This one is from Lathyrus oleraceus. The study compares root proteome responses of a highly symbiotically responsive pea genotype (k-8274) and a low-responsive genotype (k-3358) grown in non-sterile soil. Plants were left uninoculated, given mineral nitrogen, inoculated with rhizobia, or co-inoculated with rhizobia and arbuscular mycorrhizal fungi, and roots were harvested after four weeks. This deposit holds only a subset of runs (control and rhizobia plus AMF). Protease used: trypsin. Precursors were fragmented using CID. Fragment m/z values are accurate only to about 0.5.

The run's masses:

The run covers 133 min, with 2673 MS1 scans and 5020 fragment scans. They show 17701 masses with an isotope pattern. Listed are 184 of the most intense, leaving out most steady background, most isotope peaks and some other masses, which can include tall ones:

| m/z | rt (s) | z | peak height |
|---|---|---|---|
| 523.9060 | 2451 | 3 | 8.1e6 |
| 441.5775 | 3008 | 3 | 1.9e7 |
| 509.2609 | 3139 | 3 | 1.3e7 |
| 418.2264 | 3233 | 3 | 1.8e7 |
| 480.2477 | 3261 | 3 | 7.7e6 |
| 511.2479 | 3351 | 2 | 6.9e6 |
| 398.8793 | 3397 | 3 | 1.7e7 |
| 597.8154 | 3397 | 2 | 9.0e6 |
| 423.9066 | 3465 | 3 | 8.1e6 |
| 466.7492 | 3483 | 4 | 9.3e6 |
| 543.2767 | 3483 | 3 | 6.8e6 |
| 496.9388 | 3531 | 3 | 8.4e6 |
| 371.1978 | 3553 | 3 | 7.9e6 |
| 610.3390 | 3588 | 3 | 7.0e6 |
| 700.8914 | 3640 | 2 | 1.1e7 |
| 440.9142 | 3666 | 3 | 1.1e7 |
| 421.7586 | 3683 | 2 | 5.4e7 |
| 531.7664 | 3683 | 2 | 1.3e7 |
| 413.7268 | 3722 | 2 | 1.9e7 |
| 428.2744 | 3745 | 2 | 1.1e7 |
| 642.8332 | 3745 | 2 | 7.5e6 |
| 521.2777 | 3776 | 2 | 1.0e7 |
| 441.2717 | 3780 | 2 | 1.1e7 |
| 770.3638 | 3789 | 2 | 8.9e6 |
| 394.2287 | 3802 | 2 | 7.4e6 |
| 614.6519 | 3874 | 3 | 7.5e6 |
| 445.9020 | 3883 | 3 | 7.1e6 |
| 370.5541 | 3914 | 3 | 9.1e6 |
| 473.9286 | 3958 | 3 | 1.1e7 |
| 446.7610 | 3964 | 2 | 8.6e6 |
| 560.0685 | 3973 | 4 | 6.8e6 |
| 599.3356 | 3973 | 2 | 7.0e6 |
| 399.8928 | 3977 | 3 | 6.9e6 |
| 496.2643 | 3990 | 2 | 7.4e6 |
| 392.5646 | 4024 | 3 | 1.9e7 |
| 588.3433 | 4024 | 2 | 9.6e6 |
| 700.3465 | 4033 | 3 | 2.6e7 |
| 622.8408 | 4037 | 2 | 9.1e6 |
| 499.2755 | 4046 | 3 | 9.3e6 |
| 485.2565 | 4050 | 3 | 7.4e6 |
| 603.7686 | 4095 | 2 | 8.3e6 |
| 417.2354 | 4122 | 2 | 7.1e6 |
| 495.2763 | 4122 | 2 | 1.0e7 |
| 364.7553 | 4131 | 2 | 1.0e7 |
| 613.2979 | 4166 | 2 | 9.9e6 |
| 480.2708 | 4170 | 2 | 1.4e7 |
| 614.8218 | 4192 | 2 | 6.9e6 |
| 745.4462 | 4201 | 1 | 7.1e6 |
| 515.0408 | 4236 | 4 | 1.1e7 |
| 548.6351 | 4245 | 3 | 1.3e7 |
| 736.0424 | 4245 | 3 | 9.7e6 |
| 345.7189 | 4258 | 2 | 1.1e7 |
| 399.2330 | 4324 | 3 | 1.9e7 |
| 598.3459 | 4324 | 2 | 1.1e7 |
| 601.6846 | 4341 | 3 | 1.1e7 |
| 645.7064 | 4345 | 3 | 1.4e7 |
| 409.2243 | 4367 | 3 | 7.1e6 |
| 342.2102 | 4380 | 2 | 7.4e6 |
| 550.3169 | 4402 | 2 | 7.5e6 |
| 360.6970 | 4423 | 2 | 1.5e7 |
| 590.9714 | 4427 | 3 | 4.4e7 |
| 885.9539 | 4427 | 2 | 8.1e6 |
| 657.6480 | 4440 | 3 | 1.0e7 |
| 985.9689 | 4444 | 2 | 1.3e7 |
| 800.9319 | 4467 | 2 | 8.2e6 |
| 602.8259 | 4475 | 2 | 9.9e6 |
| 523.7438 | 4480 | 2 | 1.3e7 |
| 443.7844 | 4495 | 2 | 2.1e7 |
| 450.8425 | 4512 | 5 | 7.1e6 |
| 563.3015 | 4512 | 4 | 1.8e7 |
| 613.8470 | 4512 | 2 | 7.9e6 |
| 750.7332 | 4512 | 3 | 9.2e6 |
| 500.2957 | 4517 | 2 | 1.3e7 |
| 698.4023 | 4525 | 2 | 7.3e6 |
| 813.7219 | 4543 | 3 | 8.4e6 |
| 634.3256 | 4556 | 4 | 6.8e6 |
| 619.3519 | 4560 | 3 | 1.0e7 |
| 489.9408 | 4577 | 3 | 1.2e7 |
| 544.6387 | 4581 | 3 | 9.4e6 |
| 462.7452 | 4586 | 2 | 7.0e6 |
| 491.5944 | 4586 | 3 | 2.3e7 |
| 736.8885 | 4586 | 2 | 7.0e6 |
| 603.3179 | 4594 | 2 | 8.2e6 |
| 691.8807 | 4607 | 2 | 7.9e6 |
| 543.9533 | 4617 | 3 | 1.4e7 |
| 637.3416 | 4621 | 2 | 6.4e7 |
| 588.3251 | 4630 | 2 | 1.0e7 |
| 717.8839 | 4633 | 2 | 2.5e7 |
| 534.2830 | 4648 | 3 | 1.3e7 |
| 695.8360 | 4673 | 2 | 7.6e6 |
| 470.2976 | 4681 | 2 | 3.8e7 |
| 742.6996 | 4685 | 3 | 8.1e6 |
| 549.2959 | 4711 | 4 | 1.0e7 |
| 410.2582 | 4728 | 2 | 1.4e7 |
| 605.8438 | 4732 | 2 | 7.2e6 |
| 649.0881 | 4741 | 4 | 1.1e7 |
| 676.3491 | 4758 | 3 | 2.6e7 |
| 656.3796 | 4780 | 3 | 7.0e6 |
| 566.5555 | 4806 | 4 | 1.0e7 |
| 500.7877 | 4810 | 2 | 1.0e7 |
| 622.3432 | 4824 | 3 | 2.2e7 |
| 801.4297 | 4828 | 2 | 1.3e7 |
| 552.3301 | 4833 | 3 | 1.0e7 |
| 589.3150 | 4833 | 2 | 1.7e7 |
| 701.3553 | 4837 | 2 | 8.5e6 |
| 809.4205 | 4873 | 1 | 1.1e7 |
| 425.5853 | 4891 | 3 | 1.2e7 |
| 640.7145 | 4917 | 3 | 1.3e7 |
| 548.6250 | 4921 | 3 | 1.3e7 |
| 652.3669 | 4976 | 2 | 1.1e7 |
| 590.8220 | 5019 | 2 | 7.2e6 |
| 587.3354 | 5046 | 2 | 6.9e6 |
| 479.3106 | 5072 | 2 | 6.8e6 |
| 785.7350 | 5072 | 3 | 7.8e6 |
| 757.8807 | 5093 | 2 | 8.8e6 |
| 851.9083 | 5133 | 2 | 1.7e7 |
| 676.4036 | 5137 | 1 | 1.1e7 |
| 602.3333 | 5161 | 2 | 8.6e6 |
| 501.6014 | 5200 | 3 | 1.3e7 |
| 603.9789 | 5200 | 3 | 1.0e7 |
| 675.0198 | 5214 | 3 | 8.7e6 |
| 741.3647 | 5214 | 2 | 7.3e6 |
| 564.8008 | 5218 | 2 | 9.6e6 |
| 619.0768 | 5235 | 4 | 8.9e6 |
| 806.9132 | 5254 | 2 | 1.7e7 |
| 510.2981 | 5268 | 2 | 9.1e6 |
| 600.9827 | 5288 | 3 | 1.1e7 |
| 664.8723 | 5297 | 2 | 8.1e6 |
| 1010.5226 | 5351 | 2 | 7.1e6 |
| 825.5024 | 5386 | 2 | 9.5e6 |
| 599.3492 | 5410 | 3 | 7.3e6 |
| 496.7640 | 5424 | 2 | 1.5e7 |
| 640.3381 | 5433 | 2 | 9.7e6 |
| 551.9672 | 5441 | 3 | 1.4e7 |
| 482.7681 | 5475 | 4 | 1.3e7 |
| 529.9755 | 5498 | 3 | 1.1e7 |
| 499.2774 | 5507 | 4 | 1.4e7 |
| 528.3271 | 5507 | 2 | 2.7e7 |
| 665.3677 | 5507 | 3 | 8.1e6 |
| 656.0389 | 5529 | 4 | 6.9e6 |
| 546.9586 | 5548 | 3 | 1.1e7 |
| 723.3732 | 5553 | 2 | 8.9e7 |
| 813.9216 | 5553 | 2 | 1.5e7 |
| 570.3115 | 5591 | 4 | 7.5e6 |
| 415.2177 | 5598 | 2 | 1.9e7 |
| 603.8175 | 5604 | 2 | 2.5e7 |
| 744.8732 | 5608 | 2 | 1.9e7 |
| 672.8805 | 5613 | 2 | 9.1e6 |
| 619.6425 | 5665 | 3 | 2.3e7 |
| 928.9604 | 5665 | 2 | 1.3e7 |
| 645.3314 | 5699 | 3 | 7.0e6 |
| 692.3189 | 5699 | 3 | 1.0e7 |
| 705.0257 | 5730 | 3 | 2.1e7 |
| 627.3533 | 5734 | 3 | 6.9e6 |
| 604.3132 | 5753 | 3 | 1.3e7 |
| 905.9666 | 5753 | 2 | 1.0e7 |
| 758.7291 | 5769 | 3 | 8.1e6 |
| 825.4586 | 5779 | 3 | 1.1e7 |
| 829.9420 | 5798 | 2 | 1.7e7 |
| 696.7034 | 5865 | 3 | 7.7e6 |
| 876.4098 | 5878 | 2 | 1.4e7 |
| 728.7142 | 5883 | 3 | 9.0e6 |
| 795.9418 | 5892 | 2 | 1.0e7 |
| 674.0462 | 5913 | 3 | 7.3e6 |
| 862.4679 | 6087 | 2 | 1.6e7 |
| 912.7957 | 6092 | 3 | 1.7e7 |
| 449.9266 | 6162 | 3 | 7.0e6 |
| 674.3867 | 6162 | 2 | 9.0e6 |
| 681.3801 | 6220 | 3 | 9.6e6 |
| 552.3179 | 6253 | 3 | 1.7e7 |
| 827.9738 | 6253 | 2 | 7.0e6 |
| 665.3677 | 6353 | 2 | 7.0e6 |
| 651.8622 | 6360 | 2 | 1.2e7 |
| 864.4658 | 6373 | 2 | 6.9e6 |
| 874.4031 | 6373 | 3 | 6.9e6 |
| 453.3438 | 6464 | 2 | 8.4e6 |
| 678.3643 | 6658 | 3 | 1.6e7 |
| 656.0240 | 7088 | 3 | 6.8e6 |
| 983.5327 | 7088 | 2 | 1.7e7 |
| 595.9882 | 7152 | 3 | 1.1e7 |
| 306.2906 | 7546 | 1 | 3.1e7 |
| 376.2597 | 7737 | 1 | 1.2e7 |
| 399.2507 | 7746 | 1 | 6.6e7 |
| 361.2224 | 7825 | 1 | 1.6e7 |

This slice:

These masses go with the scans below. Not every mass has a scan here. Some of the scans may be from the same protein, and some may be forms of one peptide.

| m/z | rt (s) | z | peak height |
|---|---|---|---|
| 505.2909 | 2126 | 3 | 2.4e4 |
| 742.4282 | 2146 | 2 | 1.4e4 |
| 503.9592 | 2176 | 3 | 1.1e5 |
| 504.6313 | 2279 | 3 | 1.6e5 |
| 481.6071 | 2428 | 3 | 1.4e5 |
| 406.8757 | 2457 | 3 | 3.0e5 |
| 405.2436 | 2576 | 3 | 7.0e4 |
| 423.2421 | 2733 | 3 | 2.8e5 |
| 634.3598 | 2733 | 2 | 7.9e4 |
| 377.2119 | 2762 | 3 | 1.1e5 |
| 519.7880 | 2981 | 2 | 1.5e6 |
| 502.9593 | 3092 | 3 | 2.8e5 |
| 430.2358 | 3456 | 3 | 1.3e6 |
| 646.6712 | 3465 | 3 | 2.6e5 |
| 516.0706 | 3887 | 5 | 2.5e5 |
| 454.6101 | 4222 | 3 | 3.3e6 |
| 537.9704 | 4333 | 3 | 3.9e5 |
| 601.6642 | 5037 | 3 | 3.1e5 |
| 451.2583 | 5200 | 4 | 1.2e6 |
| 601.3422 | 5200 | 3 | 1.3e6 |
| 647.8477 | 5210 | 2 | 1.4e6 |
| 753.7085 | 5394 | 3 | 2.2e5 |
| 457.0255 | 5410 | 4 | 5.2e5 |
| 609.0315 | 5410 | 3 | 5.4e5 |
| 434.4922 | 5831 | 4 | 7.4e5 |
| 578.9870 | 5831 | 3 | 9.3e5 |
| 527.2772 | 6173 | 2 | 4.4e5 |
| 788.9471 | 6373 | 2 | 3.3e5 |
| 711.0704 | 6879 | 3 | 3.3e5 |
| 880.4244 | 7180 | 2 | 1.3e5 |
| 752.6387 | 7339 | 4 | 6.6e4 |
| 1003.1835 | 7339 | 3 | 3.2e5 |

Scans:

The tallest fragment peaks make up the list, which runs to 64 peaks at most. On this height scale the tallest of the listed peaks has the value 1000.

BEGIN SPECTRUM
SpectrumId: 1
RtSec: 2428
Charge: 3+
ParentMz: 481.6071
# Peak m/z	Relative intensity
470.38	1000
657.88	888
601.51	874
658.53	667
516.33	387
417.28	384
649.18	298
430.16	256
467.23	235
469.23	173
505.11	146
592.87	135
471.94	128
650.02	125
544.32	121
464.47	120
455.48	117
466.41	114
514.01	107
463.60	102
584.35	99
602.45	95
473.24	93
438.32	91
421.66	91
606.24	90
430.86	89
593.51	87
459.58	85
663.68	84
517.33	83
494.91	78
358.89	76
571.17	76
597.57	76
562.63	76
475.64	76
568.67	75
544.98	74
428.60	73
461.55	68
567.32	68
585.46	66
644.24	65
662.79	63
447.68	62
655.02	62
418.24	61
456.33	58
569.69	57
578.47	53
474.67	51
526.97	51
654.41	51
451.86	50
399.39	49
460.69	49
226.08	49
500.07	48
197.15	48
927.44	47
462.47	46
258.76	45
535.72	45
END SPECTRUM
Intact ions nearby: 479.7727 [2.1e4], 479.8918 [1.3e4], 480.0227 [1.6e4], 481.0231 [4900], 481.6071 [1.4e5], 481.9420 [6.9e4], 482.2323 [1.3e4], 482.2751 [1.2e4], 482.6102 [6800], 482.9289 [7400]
Candidate: KLNVETNKVQNR, probability 99%
Protein: Clathrin light chain (KIW84_015471, A0A9D5H0Z2)
Identified fragments: 417.28 y3, 418.24 y3 M+1, 430.16 y7²⁺, 438.32 b4-NH3, 455.48 b4 or b8-H2O²⁺, 464.47 b8²⁺, 494.91 y8²⁺, 505.11 b9-H2O²⁺, 514.01 b9²⁺, 516.33 y4, 517.33 y4 M+1, 544.32 y9²⁺, 567.32 b5-NH3, 584.35 b5, 601.51 y10²⁺, 657.88 y11²⁺, 927.44 b8

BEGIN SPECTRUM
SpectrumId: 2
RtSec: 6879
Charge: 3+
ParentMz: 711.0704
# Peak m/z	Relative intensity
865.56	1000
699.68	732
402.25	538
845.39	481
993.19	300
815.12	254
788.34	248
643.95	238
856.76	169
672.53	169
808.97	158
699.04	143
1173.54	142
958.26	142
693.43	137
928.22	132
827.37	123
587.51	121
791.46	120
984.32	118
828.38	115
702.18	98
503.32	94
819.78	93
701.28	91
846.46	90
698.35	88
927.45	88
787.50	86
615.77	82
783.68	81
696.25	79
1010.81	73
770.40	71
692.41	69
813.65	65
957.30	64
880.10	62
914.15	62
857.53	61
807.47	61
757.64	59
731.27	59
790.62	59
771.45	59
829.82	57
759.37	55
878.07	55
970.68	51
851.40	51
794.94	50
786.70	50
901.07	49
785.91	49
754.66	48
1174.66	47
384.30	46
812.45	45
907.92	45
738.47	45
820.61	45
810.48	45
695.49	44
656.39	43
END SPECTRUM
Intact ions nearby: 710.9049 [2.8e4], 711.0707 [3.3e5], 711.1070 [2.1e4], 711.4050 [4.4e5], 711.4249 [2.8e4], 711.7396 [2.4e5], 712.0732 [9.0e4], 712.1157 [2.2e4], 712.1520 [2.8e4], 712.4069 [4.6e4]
Candidate: MKVIAAYLLAVLGGNNTPSAK, probability 99%
Protein: Uncharacterized protein (KIW84_062186, A0A9D5A5H5)
Identified fragments: 402.25 y4, 503.32 y5, 587.51 b11²⁺, 643.95 b12²⁺, 672.53 b13²⁺, 701.28 b14²⁺, 731.27 y7, 770.40 y8-H2O, 788.34 y8, 794.94 y16²⁺, 815.12 b16²⁺, 827.37 y9-H2O, 845.39 y9, 846.46 y9 M+1, 865.56 b17²⁺, 914.15 b18²⁺, 993.19 b20²⁺, 1173.54 b11, 1174.66 b11 M+1

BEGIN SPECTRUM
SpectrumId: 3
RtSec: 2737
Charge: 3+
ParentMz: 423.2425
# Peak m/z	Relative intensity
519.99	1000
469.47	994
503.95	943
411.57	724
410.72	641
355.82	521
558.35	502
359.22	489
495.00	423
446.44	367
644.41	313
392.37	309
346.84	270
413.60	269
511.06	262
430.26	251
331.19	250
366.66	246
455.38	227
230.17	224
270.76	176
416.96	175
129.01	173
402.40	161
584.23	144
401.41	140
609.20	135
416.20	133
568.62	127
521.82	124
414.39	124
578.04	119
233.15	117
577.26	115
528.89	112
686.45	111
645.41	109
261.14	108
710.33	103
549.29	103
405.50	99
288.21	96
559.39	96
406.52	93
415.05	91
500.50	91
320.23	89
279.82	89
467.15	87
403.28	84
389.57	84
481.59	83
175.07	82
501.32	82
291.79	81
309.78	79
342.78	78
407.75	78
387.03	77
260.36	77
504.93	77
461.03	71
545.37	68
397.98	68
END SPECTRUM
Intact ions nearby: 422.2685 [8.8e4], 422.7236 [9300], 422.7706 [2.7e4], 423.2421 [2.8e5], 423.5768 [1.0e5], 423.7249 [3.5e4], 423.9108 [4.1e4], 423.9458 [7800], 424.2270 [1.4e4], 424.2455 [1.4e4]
Candidate: TKTPGPGAQAALR, probability 99%
Protein: 40S ribosomal protein S14 (KIW84_015069, A0A9D5H085)
Identified fragments: 175.07 y1, 230.17 b2, 279.82 y5²⁺, 288.21 y2, 291.79 b6²⁺, 320.23 b7²⁺, 331.19 b3, 355.82 b8²⁺, 359.22 y3, 392.37 y8²⁺, 410.72 b9-H2O²⁺, 430.26 y4, 446.44 b10-H2O²⁺, 455.38 b10²⁺, 469.47 y10²⁺, 519.99 y11²⁺, 558.35 y5, 559.39 y5 M+1, 686.45 y7, 710.33 b8

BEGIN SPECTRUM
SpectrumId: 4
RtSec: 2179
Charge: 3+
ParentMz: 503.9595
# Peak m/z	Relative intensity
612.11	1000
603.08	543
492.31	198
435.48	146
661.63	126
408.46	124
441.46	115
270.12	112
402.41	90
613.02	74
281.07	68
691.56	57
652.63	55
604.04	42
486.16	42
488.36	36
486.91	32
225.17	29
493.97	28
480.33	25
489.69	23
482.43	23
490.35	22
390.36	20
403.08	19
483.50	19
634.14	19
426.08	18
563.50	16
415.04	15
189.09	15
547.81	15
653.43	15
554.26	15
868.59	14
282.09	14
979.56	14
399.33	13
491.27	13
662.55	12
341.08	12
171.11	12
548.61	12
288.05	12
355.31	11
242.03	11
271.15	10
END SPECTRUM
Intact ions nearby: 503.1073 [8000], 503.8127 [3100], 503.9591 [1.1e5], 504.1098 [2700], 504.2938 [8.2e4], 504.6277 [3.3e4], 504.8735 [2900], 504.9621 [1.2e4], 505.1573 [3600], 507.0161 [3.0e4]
Candidate: STVPEKAPAEKKPK, probability 99%
Protein: a variant or close relative of Histone H2B (KIW84_075975, A0A9D4VWT4)
Identified fragments: 270.12 b3-H2O, 390.36 y7-H2O²⁺, 402.41 y11-H2O³⁺, 408.46 y11³⁺, 441.46 b9²⁺ or y12³⁺, 482.43 y4-H2O, 486.16 a5, 603.08 y11-H2O²⁺, 612.11 y11²⁺, 652.63 y12-H2O²⁺, 661.63 y12²⁺

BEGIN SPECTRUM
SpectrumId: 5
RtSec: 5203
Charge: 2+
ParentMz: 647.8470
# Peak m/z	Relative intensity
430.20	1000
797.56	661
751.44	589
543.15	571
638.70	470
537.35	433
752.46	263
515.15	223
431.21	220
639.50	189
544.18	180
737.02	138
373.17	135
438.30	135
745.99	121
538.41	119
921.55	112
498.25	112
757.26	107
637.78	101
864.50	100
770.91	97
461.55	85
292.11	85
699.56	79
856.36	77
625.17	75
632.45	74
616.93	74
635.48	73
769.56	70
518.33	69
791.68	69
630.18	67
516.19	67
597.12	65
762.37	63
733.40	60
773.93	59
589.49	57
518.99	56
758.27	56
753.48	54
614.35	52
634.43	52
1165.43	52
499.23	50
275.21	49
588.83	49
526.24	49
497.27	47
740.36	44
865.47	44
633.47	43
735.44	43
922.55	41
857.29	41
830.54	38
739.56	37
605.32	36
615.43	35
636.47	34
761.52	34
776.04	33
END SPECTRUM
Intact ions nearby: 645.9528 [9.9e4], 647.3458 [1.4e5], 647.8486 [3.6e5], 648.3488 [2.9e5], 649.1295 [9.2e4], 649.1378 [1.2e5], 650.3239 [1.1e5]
Candidate: unassigned

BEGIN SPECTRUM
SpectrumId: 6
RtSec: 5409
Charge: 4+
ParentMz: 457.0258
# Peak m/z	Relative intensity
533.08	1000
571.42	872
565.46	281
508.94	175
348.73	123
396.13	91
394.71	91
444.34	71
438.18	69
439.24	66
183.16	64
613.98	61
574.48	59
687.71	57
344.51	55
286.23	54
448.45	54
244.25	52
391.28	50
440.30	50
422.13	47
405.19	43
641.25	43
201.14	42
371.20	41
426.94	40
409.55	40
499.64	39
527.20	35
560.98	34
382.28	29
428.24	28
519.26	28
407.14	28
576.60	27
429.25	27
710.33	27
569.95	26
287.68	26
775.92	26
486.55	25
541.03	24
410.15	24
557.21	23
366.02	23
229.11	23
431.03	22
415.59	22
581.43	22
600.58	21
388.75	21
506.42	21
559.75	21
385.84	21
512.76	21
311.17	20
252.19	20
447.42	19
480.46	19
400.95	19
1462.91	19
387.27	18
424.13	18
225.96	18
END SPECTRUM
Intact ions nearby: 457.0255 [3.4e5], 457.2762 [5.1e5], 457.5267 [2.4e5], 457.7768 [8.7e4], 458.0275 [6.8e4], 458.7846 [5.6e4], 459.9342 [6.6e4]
Candidate: IDTRLPIEVTIGELKK, probability 99%
Protein: fructokinase (KIW84_058040, A0A9D4X3X4)
Identified fragments: 201.14 a2, 229.11 b2, 287.68 y5²⁺, 348.73 b6²⁺, 394.71 y7²⁺, 396.13 b7-H2O²⁺, 444.34 y8²⁺, 508.94 y9²⁺, 519.26 b9²⁺, 533.08 y14³⁺, 565.46 y10²⁺, 569.95 b10²⁺, 571.42 y15³⁺, 574.48 y5, 581.43 b5-H2O, 613.98 y11²⁺, 775.92 b14²⁺

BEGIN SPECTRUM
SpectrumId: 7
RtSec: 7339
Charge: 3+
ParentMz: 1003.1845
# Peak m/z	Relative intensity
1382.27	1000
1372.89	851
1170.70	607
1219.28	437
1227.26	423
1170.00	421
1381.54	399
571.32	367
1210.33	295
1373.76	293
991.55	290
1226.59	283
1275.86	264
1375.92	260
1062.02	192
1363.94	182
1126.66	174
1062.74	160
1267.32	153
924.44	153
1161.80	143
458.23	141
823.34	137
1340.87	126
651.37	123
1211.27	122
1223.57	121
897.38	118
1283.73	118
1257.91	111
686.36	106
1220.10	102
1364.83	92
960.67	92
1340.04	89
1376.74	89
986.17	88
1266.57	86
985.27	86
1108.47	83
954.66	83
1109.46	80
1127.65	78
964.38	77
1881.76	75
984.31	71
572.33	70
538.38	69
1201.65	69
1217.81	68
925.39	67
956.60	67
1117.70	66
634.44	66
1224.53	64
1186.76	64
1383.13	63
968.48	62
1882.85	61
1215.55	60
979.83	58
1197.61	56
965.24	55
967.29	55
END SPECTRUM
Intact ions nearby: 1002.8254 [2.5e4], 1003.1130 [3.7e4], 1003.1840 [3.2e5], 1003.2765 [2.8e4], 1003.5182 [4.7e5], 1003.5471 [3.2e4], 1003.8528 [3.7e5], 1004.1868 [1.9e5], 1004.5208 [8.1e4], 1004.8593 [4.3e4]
Candidate: EKANLLSESQDILETIDLATHDIPDAR, probability 99%
Protein: ATP synthase 24 kDa subunit, mitochondrial (KIW84_071369, A0A9D4VI41)
Identified fragments: 458.23 y4, 538.38 b5-H2O, 571.32 y5, 572.33 y5 M+1, 651.37 b6-H2O, 686.36 y6, 823.34 y7, 897.38 y16²⁺, 924.44 y8, 925.39 y8 M+1, 954.66 y17²⁺, 1062.02 y19²⁺, 1108.47 y10, 1117.70 y20-H2O²⁺, 1126.66 y20²⁺, 1161.80 b21²⁺, 1170.00 y21²⁺, 1197.61 b11-H2O, 1210.33 b22-H2O²⁺, 1215.55 b11, 1217.81 y22-H2O²⁺, 1219.28 b22²⁺, 1223.57 y11, 1224.53 y11 M+1, 1226.59 y22²⁺, 1266.57 b23-H2O²⁺, 1275.86 b23²⁺, 1340.04 y24²⁺, 1372.89 b25-H2O²⁺, 1375.92 y25²⁺, 1381.54 b25²⁺

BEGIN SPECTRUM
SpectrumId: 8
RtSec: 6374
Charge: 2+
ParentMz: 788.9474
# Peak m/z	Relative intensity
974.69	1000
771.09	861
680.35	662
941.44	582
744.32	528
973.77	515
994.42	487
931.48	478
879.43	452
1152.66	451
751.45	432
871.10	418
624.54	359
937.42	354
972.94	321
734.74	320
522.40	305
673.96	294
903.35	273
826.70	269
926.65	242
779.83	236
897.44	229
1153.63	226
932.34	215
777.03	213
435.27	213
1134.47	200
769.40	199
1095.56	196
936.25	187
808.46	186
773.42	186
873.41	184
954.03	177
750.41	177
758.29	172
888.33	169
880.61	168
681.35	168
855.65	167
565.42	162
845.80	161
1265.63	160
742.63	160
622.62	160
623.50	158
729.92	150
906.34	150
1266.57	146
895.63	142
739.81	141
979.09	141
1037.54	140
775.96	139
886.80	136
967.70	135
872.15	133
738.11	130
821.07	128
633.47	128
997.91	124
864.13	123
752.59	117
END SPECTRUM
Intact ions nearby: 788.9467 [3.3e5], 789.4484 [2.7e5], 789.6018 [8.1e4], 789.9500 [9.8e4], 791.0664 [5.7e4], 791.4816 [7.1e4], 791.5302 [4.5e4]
Candidate: VLVLGTGWAGTSFLR, probability 99%
Protein: NADH:ubiquinone reductase (non-electrogenic) (KIW84_072824, A0A9D4ZVP5)
Identified fragments: 435.27 y3, 522.40 y4, 565.42 b6-H2O, 633.47 y12²⁺, 680.35 y6, 681.35 y6 M+1, 751.45 y7, 752.59 y7 M+1, 779.83 prec-H2O²⁺, 808.46 b8-H2O, 879.43 b9-H2O, 880.61 b9-H2O M+1, 897.44 b9, 937.42 y8, 994.42 y9, 1037.54 b11-H2O, 1095.56 y10, 1152.66 y11, 1153.63 y11 M+1, 1265.63 y12, 1266.57 y12 M+1

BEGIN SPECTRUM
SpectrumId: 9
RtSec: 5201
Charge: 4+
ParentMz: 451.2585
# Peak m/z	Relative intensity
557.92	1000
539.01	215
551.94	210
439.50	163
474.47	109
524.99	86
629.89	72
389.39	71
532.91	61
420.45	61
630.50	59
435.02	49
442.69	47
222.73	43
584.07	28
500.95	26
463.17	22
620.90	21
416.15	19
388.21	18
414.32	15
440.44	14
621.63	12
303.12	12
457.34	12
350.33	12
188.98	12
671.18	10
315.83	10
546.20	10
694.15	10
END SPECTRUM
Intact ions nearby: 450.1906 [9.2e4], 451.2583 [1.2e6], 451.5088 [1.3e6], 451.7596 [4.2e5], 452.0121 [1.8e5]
Candidate: MGNIKPLTGIFGEIRR, probability 99%
Protein: Peroxidase (KIW84_054222, A0A9D4WSJ5)
Identified fragments: 222.73 y3²⁺, 389.39 y6²⁺, 463.17 y12³⁺, 474.47 y8²⁺, 500.95 y13³⁺, 524.99 y9²⁺, 539.01 y14³⁺, 557.92 y15³⁺, 620.90 y11-H2O²⁺, 629.89 y11²⁺, 630.50 y5

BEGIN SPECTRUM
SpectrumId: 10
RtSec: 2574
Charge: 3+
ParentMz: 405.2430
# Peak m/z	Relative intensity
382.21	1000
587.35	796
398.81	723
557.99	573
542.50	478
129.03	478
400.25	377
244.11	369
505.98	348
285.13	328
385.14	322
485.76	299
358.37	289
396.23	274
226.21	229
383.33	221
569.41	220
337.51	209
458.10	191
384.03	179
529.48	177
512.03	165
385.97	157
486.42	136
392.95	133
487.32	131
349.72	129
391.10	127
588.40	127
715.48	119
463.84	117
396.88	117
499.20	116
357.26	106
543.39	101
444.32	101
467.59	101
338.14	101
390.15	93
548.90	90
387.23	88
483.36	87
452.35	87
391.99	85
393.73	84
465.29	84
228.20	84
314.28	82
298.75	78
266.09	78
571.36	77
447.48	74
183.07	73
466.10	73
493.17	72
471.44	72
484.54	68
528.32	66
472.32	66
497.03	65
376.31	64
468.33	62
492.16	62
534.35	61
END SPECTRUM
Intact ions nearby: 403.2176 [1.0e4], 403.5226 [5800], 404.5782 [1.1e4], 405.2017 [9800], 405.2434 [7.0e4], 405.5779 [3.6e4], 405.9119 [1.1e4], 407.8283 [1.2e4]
Candidate: VGKDVKETLPK, probability 99%
Protein: Clathrin light chain (KIW84_015471, A0A9D5H0Z2)
Identified fragments: 129.03 a2 or y1-H2O, 244.11 y2, 285.13 b3, 314.28 b6²⁺, 357.26 y3, 358.37 y6²⁺, 382.21 b4-H2O, 383.33 b4-H2O M+1, 400.25 b4, 458.10 y4, 465.29 y8²⁺, 485.76 b9²⁺, 499.20 b5, 529.48 y9²⁺, 534.35 b10²⁺, 557.99 y10²⁺, 587.35 y5, 588.40 y5 M+1, 715.48 y6

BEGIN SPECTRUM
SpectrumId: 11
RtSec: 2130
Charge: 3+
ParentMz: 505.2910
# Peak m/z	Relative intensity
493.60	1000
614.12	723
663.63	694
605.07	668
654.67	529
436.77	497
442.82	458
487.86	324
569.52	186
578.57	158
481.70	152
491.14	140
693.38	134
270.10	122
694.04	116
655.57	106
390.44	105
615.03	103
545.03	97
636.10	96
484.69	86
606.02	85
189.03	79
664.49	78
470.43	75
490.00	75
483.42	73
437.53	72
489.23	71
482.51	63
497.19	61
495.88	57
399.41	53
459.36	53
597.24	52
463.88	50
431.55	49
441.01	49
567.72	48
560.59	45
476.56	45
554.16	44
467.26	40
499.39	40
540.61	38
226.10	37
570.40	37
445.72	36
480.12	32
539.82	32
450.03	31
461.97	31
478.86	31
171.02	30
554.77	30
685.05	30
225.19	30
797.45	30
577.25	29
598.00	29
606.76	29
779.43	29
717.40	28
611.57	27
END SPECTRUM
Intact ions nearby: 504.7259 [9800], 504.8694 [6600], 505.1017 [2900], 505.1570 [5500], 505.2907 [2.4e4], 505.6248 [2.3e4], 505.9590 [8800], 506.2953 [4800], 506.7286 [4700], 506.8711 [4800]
Candidate: STVAEKTPAEKKPK, probability 99%
Protein: a variant or close relative of Histone H2B (KIW84_075975, A0A9D4VWT4)
Identified fragments: 189.03 b2, 270.10 b3-H2O, 390.44 y7-H2O²⁺, 442.82 y12³⁺, 569.52 y10-H2O²⁺, 578.57 y10²⁺, 614.12 y11²⁺, 636.10 b12²⁺, 663.63 y12²⁺, 717.40 b7

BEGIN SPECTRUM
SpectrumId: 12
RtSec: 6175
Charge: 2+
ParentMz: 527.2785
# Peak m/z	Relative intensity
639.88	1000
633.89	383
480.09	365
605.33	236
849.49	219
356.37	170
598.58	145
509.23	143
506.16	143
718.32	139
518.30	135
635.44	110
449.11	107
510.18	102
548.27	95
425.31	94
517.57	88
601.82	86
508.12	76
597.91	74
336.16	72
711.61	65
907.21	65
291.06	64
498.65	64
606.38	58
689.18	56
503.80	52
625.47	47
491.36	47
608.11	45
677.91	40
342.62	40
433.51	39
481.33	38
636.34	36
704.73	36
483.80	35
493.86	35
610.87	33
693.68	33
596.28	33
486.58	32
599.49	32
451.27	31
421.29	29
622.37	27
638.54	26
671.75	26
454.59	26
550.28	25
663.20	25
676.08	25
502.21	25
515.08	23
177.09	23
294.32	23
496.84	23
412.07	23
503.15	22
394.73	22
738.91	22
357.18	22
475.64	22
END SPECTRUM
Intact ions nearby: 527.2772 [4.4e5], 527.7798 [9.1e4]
Candidate: GFMLVDIMK, probability 99%
Protein: Peroxidase (KIW84_054222, A0A9D4WSJ5)
Identified fragments: 177.09 a2, 336.16 b3, 425.31 y7²⁺, 449.11 b4, 506.16 y4, 518.30 prec-H2O²⁺, 548.27 b5, 605.33 y5, 606.38 y5 M+1, 663.20 b6, 718.32 y6, 849.49 y7

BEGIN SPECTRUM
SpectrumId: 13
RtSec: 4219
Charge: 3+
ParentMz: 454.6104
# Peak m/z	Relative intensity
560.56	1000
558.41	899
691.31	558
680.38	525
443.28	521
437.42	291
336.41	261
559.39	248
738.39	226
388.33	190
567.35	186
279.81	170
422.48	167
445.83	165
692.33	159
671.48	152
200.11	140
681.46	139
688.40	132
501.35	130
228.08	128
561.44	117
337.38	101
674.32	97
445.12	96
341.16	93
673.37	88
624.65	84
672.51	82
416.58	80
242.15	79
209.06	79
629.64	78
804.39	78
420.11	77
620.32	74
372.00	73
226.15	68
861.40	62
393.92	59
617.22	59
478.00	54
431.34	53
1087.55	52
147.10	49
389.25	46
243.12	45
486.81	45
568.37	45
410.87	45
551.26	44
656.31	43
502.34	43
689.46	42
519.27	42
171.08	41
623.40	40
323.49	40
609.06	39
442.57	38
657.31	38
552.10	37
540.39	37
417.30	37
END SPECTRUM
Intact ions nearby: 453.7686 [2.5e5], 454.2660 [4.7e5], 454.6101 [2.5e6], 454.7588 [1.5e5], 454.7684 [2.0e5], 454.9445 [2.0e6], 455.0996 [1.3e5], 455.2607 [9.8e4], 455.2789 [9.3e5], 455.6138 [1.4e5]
Candidate: NKFETAIGILKK, probability 99%
Protein: ATP synthase 24 kDa subunit, mitochondrial (KIW84_071369, A0A9D4VI41)
Identified fragments: 147.10 y1, 226.15 b2-NH3, 279.81 y5²⁺, 336.41 y6²⁺, 372.00 y7²⁺, 388.33 y3, 389.25 y3 M+1, 416.58 y11³⁺, 422.48 y8²⁺, 431.34 b8²⁺, 486.81 y9²⁺, 501.35 y4, 502.34 y4 M+1, 519.27 b4, 540.39 y5-H2O, 558.41 y5, 559.39 y5 M+1, 560.56 y10²⁺, 620.32 b5, 624.65 y11²⁺, 671.48 y6, 672.51 y6 M+1, 673.37 b6-H2O, 674.32 b6-NH3, 691.31 b6, 692.33 b6 M+1, 804.39 b7, 861.40 b8, 1087.55 b10

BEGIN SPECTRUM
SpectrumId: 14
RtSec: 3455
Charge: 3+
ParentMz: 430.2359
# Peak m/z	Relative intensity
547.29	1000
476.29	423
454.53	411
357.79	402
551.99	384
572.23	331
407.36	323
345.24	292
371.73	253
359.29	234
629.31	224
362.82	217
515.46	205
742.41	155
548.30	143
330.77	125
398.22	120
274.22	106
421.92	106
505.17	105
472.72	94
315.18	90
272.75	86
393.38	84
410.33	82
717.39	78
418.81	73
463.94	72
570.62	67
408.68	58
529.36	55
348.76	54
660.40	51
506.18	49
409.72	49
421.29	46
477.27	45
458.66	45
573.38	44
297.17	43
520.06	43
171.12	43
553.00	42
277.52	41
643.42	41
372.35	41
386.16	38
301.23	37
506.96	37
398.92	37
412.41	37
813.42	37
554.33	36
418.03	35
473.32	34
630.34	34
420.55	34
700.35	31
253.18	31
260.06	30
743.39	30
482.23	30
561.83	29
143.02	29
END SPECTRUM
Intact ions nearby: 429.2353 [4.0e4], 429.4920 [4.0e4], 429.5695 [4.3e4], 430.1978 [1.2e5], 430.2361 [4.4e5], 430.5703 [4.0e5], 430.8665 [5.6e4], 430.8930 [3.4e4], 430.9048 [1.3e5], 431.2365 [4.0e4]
Candidate: VKAQMAIAEEAK, probability 65%
Protein: Uncharacterized protein (KIW84_073385, A0A9D4VR42), if the peptide is right
Identified fragments: 274.22 y5²⁺, 315.18 b6²⁺, 330.77 y6²⁺, 362.82 b7-H2O²⁺, 371.73 b7²⁺, 398.22 b8-H2O²⁺, 407.36 b8²⁺, 410.33 b4-NH3, 476.29 y4, 477.27 y4 M+1, 547.29 y5, 548.30 y5 M+1, 572.23 b11²⁺, 629.31 b6, 630.34 b6 M+1, 660.40 y6, 742.41 b7, 743.39 b7 M+1, 813.42 b8

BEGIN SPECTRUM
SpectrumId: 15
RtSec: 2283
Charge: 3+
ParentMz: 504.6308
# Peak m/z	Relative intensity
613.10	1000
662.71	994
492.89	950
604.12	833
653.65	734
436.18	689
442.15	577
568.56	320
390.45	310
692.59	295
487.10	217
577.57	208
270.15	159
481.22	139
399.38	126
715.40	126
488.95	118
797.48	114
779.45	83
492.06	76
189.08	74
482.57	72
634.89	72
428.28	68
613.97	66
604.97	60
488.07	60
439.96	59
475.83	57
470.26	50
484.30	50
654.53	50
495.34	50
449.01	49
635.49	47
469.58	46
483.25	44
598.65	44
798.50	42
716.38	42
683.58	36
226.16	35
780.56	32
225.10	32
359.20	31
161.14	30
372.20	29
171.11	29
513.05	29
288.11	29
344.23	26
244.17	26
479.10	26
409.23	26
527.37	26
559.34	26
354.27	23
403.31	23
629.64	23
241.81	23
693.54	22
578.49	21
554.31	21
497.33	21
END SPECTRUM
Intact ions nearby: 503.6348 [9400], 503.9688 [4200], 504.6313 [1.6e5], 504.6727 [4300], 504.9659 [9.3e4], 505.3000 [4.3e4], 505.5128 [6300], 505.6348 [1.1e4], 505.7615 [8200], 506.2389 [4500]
Candidate: STVAEKVPAEKKPK, probability 99%
Protein: a variant or close relative of Histone H2B (KIW84_075975, A0A9D4VWT4)
Identified fragments: 161.14 a2, 189.08 b2, 244.17 y2, 270.15 b3-H2O, 288.11 b3, 359.20 b4, 372.20 y3, 399.38 y7²⁺, 442.15 b9²⁺ or y12³⁺, 577.57 y10²⁺, 613.10 y11²⁺, 662.71 y12²⁺, 715.40 b7, 716.38 b7 M+1, 779.45 y7-H2O, 780.56 y7-H2O M+1, 797.48 y7, 798.50 y7 M+1

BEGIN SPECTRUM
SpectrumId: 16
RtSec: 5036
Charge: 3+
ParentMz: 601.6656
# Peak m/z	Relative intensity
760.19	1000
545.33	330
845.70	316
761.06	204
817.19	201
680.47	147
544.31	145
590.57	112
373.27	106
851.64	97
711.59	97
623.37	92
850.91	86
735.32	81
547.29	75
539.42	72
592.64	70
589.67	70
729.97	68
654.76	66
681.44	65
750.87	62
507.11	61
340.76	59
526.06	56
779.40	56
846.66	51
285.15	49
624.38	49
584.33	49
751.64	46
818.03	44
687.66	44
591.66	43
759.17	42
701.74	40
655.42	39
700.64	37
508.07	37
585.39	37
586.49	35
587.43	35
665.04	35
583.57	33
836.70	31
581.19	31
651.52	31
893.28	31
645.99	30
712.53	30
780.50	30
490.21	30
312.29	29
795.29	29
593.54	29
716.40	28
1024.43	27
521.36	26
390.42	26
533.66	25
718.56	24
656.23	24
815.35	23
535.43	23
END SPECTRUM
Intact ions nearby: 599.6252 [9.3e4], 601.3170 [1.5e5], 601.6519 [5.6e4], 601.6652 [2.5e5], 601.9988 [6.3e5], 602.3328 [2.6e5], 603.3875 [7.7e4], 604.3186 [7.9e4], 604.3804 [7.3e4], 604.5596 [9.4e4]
Candidate: IGNPLEEGTLVGPLHTR, probability 99%
Protein: Aldehyde dehydrogenase family 7 member A1 (P25795)
Identified fragments: 285.15 b3, 545.33 y15³⁺, 590.57 y11²⁺, 623.37 y5, 680.47 y6, 681.44 y6 M+1, 711.59 y13²⁺, 735.32 b7-H2O, 760.19 y14²⁺, 779.40 y7, 780.50 y7 M+1, 817.19 y15²⁺, 845.70 y16²⁺, 1024.43 b10

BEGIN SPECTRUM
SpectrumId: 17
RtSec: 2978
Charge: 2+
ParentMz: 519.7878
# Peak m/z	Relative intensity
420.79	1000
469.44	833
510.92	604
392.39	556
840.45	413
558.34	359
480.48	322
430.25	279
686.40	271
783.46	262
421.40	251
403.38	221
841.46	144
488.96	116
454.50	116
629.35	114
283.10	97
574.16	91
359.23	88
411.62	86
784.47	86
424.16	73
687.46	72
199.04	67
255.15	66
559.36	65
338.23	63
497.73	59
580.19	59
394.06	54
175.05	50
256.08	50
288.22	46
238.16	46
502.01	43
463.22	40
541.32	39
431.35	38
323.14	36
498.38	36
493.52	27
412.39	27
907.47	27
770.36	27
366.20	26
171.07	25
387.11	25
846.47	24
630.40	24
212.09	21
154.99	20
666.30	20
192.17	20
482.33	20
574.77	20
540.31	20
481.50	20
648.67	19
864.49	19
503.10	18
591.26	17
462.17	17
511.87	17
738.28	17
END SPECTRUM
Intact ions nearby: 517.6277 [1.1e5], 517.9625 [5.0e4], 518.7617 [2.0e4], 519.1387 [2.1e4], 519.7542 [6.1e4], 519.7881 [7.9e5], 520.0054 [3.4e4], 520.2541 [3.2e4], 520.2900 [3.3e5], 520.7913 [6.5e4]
Relative to scan 3, the neutral mass is about 229.14 Da lighter. The peaks in common include scan 3's y1, y2, y3, y4, y5, y7, y8²⁺ and y10²⁺.
Candidate: TPGPGAQAALR, probability 99%
Protein: 40S ribosomal protein S14 (KIW84_015069, A0A9D5H085)
Identified fragments: 171.07 a2, 175.05 y1, 199.04 b2, 238.16 b3-H2O, 256.08 b3, 288.22 y2, 359.23 y3, 392.39 y8²⁺, 420.79 y9²⁺, 430.25 y4, 431.35 y4 M+1, 463.22 b6-H2O, 469.44 y10²⁺, 510.92 prec-H2O²⁺, 541.32 y5-NH3, 558.34 y5, 559.36 y5 M+1, 591.26 b7-H2O, 629.35 y6, 630.40 y6 M+1, 686.40 y7, 687.46 y7 M+1, 783.46 y8, 784.47 y8 M+1, 840.45 y9, 841.46 y9 M+1, 846.47 b10-H2O, 864.49 b10

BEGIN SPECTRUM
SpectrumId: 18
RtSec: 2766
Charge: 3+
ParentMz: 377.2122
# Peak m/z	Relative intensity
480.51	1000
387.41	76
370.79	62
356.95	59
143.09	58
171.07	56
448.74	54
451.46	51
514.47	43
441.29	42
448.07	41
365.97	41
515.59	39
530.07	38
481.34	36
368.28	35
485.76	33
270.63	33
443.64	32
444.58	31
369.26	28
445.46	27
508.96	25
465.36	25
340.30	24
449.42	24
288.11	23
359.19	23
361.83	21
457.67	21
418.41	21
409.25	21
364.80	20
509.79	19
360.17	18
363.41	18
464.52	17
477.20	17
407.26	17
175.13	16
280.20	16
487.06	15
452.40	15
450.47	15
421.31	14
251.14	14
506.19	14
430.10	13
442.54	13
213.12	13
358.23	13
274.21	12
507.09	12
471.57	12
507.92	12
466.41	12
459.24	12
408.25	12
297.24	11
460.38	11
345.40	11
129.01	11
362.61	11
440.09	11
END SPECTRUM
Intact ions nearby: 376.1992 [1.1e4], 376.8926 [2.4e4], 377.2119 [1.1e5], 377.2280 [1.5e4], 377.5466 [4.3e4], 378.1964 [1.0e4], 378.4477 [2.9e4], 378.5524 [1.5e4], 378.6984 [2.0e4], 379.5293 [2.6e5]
Candidate: AVADEKEIVR, probability 99%
Protein: Glycosyltransferase (KIW84_012608, A0A9D5BI63)
Identified fragments: 171.07 b2, 356.95 b4, 480.51 y8²⁺

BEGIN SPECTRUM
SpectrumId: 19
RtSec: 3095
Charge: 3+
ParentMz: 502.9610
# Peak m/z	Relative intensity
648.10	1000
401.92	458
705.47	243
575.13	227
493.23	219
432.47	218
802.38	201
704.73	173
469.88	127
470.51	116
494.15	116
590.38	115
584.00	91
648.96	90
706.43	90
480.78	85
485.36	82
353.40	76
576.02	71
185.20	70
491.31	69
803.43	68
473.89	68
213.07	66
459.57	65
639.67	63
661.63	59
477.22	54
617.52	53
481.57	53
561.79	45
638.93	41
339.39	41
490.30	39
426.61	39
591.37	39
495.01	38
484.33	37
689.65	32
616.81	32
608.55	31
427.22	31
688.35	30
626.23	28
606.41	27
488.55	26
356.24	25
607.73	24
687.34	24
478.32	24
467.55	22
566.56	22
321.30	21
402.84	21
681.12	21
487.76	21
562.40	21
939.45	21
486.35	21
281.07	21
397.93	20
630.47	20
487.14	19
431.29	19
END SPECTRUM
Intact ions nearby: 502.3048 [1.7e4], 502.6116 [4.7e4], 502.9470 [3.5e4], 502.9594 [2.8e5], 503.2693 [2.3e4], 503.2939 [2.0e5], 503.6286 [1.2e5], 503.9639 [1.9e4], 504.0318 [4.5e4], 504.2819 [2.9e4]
Candidate: VLKQVHPDIGVSSK, probability 99%
Protein: a variant or close relative of Histone H2B (KIW84_075975, A0A9D4VWT4)
Identified fragments: 185.20 a2, 213.07 b2, 321.30 y3, 401.92 y8²⁺ or b7²⁺, 432.47 y12³⁺, 470.51 y9²⁺, 477.22 y5, 478.32 y5 M+1, 575.13 y11-H2O²⁺ or y11-NH3²⁺, 584.00 y11²⁺, 590.38 y6, 591.37 y6 M+1, 648.10 y12²⁺, 704.73 y13²⁺, 705.47 b6 or y7, 802.38 y8 or b7, 939.45 y9

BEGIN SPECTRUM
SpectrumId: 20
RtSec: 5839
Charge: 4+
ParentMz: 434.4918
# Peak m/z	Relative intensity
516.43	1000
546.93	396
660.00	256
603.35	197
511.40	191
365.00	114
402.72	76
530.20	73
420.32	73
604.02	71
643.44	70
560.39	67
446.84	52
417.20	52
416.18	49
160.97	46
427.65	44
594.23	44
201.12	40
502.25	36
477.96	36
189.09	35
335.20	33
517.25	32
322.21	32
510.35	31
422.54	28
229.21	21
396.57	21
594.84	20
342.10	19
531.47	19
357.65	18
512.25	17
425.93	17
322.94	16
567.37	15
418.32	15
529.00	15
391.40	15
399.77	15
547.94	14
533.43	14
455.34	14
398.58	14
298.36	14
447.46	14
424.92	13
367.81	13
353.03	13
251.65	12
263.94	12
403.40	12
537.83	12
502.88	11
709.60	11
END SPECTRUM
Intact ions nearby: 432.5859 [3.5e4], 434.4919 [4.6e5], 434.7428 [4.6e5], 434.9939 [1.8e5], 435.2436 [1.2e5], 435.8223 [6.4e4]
Candidate: GMDLLLAEFDKINKK, probability 99%
Protein: ATP synthase 24 kDa subunit, mitochondrial (KIW84_071369, A0A9D4VI41)
Identified fragments: 189.09 b2, 365.00 y9³⁺, 417.20 b4, 418.32 b4 M+1, 446.84 y7²⁺, 511.40 y8²⁺, 516.43 y13³⁺, 530.20 b5, 546.93 y9²⁺, 603.35 y10²⁺, 643.44 b6, 660.00 y11²⁺

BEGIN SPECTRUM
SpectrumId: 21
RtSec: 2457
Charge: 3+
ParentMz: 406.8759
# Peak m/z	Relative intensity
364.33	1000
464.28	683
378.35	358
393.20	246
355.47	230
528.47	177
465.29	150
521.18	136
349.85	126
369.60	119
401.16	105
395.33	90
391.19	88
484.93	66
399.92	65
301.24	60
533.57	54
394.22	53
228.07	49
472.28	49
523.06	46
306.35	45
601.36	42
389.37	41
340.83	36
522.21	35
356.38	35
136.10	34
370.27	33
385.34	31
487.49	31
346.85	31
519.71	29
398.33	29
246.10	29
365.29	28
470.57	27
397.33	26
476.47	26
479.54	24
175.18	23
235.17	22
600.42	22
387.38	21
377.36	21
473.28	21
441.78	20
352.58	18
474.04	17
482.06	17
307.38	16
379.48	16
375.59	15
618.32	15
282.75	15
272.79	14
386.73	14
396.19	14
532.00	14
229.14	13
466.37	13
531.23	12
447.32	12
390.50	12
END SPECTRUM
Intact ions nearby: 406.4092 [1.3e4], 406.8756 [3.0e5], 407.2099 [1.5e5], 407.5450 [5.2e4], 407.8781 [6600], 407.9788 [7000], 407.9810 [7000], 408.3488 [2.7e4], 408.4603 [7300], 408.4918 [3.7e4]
Candidate: YSRNPHAFAR, probability 99%
Protein: Peroxidase (KIW84_054222, A0A9D4WSJ5)
Identified fragments: 175.18 y1, 246.10 y2, 349.85 y6²⁺, 369.60 b6-H2O²⁺ or b6-NH3²⁺, 378.35 b6²⁺, 393.20 y3, 394.22 y3 M+1, 401.16 prec-H2O³⁺, 464.28 y4, 465.29 y4 M+1, 484.93 y8²⁺, 521.18 b4, 522.21 b4 M+1, 528.47 y9²⁺, 601.36 y5

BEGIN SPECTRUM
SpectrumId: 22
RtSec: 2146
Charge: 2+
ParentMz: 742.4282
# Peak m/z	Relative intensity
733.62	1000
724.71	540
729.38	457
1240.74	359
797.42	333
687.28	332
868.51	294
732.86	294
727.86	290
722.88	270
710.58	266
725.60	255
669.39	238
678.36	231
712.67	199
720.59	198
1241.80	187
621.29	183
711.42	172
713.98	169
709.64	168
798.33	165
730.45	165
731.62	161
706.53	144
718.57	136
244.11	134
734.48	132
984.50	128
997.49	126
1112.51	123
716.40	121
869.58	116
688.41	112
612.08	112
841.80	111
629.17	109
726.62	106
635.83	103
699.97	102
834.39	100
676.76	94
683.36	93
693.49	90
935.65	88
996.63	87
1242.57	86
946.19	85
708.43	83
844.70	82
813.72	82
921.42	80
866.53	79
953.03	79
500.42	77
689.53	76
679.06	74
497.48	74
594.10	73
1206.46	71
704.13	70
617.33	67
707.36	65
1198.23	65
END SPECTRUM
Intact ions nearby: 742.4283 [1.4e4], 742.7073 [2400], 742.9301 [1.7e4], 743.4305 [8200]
Candidate: STVAEKAPAEKKPK, probability 99%
Protein: a variant or close relative of Histone H2B (KIW84_075975, A0A9D4VWT4)
Identified fragments: 244.11 y2, 500.42 y4, 629.17 y5, 669.39 b7-H2O or b13²⁺, 683.36 y6-NH3, 687.28 b7, 688.41 b7 M+1, 733.62 prec-H2O²⁺, 797.42 y7, 798.33 y7 M+1, 868.51 y8, 869.58 y8 M+1, 984.50 b10, 996.63 y9, 1112.51 b11, 1240.74 b12, 1241.80 b12 M+1

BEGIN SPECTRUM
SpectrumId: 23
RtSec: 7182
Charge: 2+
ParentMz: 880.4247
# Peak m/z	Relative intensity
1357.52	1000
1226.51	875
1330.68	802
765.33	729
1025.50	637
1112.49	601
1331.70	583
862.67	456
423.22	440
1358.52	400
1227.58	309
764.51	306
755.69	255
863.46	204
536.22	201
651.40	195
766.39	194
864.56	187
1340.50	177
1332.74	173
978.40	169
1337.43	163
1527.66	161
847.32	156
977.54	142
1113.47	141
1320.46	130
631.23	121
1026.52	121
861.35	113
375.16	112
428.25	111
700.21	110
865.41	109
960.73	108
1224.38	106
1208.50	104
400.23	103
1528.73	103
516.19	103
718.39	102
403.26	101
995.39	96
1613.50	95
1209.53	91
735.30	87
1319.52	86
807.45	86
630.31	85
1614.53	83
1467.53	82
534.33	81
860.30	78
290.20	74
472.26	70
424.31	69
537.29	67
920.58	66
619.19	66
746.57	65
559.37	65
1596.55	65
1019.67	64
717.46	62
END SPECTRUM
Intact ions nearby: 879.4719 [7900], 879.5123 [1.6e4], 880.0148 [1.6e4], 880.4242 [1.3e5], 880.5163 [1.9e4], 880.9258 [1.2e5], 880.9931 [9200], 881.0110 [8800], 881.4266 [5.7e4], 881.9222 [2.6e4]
Candidate: TMGIMNSFINDIFEK, probability 99%
Protein: a variant or close relative of Histone H2B (KIW84_075975, A0A9D4VWT4)
Identified fragments: 290.20 b3, 375.16 a4, 403.26 b4, 423.22 y3, 424.31 y3 M+1, 516.19 b5-H2O, 534.33 b5, 536.22 y4, 537.29 y4 M+1, 630.31 b6-H2O, 631.23 b6-NH3, 651.40 y5, 735.30 b7, 764.51 y13²⁺, 765.33 y6, 766.39 y6 M+1, 860.30 y7-H2O, 861.35 y7-NH3, 978.40 b9-NH3, 995.39 b9, 1025.50 y8, 1026.52 y8 M+1, 1112.49 y9, 1113.47 y9 M+1, 1208.50 y10-H2O, 1224.38 b11, 1226.51 y10, 1227.58 y10 M+1, 1319.52 b12-H2O, 1320.46 b12-NH3, 1337.43 b12, 1340.50 y11-NH3, 1357.52 y11, 1358.52 y11 M+1, 1467.53 b13-NH3, 1527.66 y13, 1528.73 y13 M+1, 1596.55 b14-NH3

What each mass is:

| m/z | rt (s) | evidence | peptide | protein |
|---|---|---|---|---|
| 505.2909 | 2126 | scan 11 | STVAEKTPAEKKPK | a variant or close relative of Histone H2B (A0A9D4VWT4) |
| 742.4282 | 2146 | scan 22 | STVAEKAPAEKKPK | a variant or close relative of Histone H2B (A0A9D4VWT4) |
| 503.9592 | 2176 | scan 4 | STVPEKAPAEKKPK | a variant or close relative of Histone H2B (A0A9D4VWT4) |
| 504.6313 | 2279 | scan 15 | STVAEKVPAEKKPK | a variant or close relative of Histone H2B (A0A9D4VWT4) |
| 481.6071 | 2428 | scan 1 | KLNVETNKVQNR | Clathrin light chain (A0A9D5H0Z2) |
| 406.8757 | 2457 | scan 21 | YSRNPHAFAR | Peroxidase (A0A9D4WSJ5) |
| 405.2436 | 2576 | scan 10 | VGKDVKETLPK | Clathrin light chain (A0A9D5H0Z2) |
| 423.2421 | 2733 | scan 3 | TKTPGPGAQAALR | 40S ribosomal protein S14 (A0A9D5H085) |
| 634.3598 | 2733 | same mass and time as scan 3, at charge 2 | TKTPGPGAQAALR | 40S ribosomal protein S14 (A0A9D5H085) |
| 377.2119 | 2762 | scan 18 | AVADEKEIVR | Glycosyltransferase (A0A9D5BI63) |
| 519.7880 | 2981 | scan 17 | TPGPGAQAALR | 40S ribosomal protein S14 (A0A9D5H085) |
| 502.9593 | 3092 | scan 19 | VLKQVHPDIGVSSK | a variant or close relative of Histone H2B (A0A9D4VWT4) |
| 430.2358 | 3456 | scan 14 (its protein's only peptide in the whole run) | VKAQMAIAEEAK (uncertain) | Uncharacterized protein (A0A9D4VR42), if the peptide is right (rests on one peptide) |
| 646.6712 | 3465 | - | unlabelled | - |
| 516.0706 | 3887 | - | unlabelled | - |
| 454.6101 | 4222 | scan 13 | NKFETAIGILKK | ATP synthase 24 kDa subunit, mitochondrial (A0A9D4VI41) |
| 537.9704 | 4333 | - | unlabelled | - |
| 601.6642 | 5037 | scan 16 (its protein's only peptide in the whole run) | IGNPLEEGTLVGPLHTR | Aldehyde dehydrogenase family 7 member A1 (P25795) (rests on one peptide) |
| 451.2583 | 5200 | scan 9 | MGNIKPLTGIFGEIRR | Peroxidase (A0A9D4WSJ5) |
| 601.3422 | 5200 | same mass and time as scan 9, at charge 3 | MGNIKPLTGIFGEIRR | Peroxidase (A0A9D4WSJ5) |
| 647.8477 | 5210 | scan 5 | unlabelled | - |
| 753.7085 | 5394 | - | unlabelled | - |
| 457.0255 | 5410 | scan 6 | IDTRLPIEVTIGELKK | fructokinase (A0A9D4X3X4) |
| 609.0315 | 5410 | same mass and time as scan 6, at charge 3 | IDTRLPIEVTIGELKK | fructokinase (A0A9D4X3X4) |
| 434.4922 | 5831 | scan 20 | GMDLLLAEFDKINKK | ATP synthase 24 kDa subunit, mitochondrial (A0A9D4VI41) |
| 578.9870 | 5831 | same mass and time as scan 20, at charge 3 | GMDLLLAEFDKINKK | ATP synthase 24 kDa subunit, mitochondrial (A0A9D4VI41) |
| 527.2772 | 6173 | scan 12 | GFMLVDIMK | Peroxidase (A0A9D4WSJ5) |
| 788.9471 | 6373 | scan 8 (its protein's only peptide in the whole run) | VLVLGTGWAGTSFLR | NADH:ubiquinone reductase (non-electrogenic) (A0A9D4ZVP5) (rests on one peptide) |
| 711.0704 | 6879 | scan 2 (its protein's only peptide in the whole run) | MKVIAAYLLAVLGGNNTPSAK | Uncharacterized protein (A0A9D5A5H5) (rests on one peptide) |
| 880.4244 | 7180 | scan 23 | TMGIMNSFINDIFEK | a variant or close relative of Histone H2B (A0A9D4VWT4) |
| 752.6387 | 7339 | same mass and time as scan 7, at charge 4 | EKANLLSESQDILETIDLATHDIPDAR | ATP synthase 24 kDa subunit, mitochondrial (A0A9D4VI41) |
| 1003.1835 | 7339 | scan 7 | EKANLLSESQDILETIDLATHDIPDAR | ATP synthase 24 kDa subunit, mitochondrial (A0A9D4VI41) |

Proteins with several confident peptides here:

- Scans 1 and 10: 2 peptides of Clathrin light chain (KIW84_015471, A0A9D5H0Z2). These scans cover residues 157-168 and 266-276 of its 314 residues.
- Scans 3 and 17: 2 peptides of 40S ribosomal protein S14 (KIW84_015069, A0A9D5H085). These scans cover residues 131-143 of its 177 residues.
- Scans 4, 11, 15, 19, 22 and 23: 6 peptides of Histone H2B (KIW84_075975, A0A9D4VWT4) or of its close relatives.
- Scans 7, 13 and 20: 3 peptides of ATP synthase 24 kDa subunit, mitochondrial (KIW84_071369, A0A9D4VI41). These scans cover residues 143-154, 179-205 and 252-266 of its 328 residues.
- Scans 9, 12 and 21: 3 peptides of Peroxidase (KIW84_054222, A0A9D4WSJ5). These scans cover residues 100-108, 285-294 and 303-318 of its 332 residues.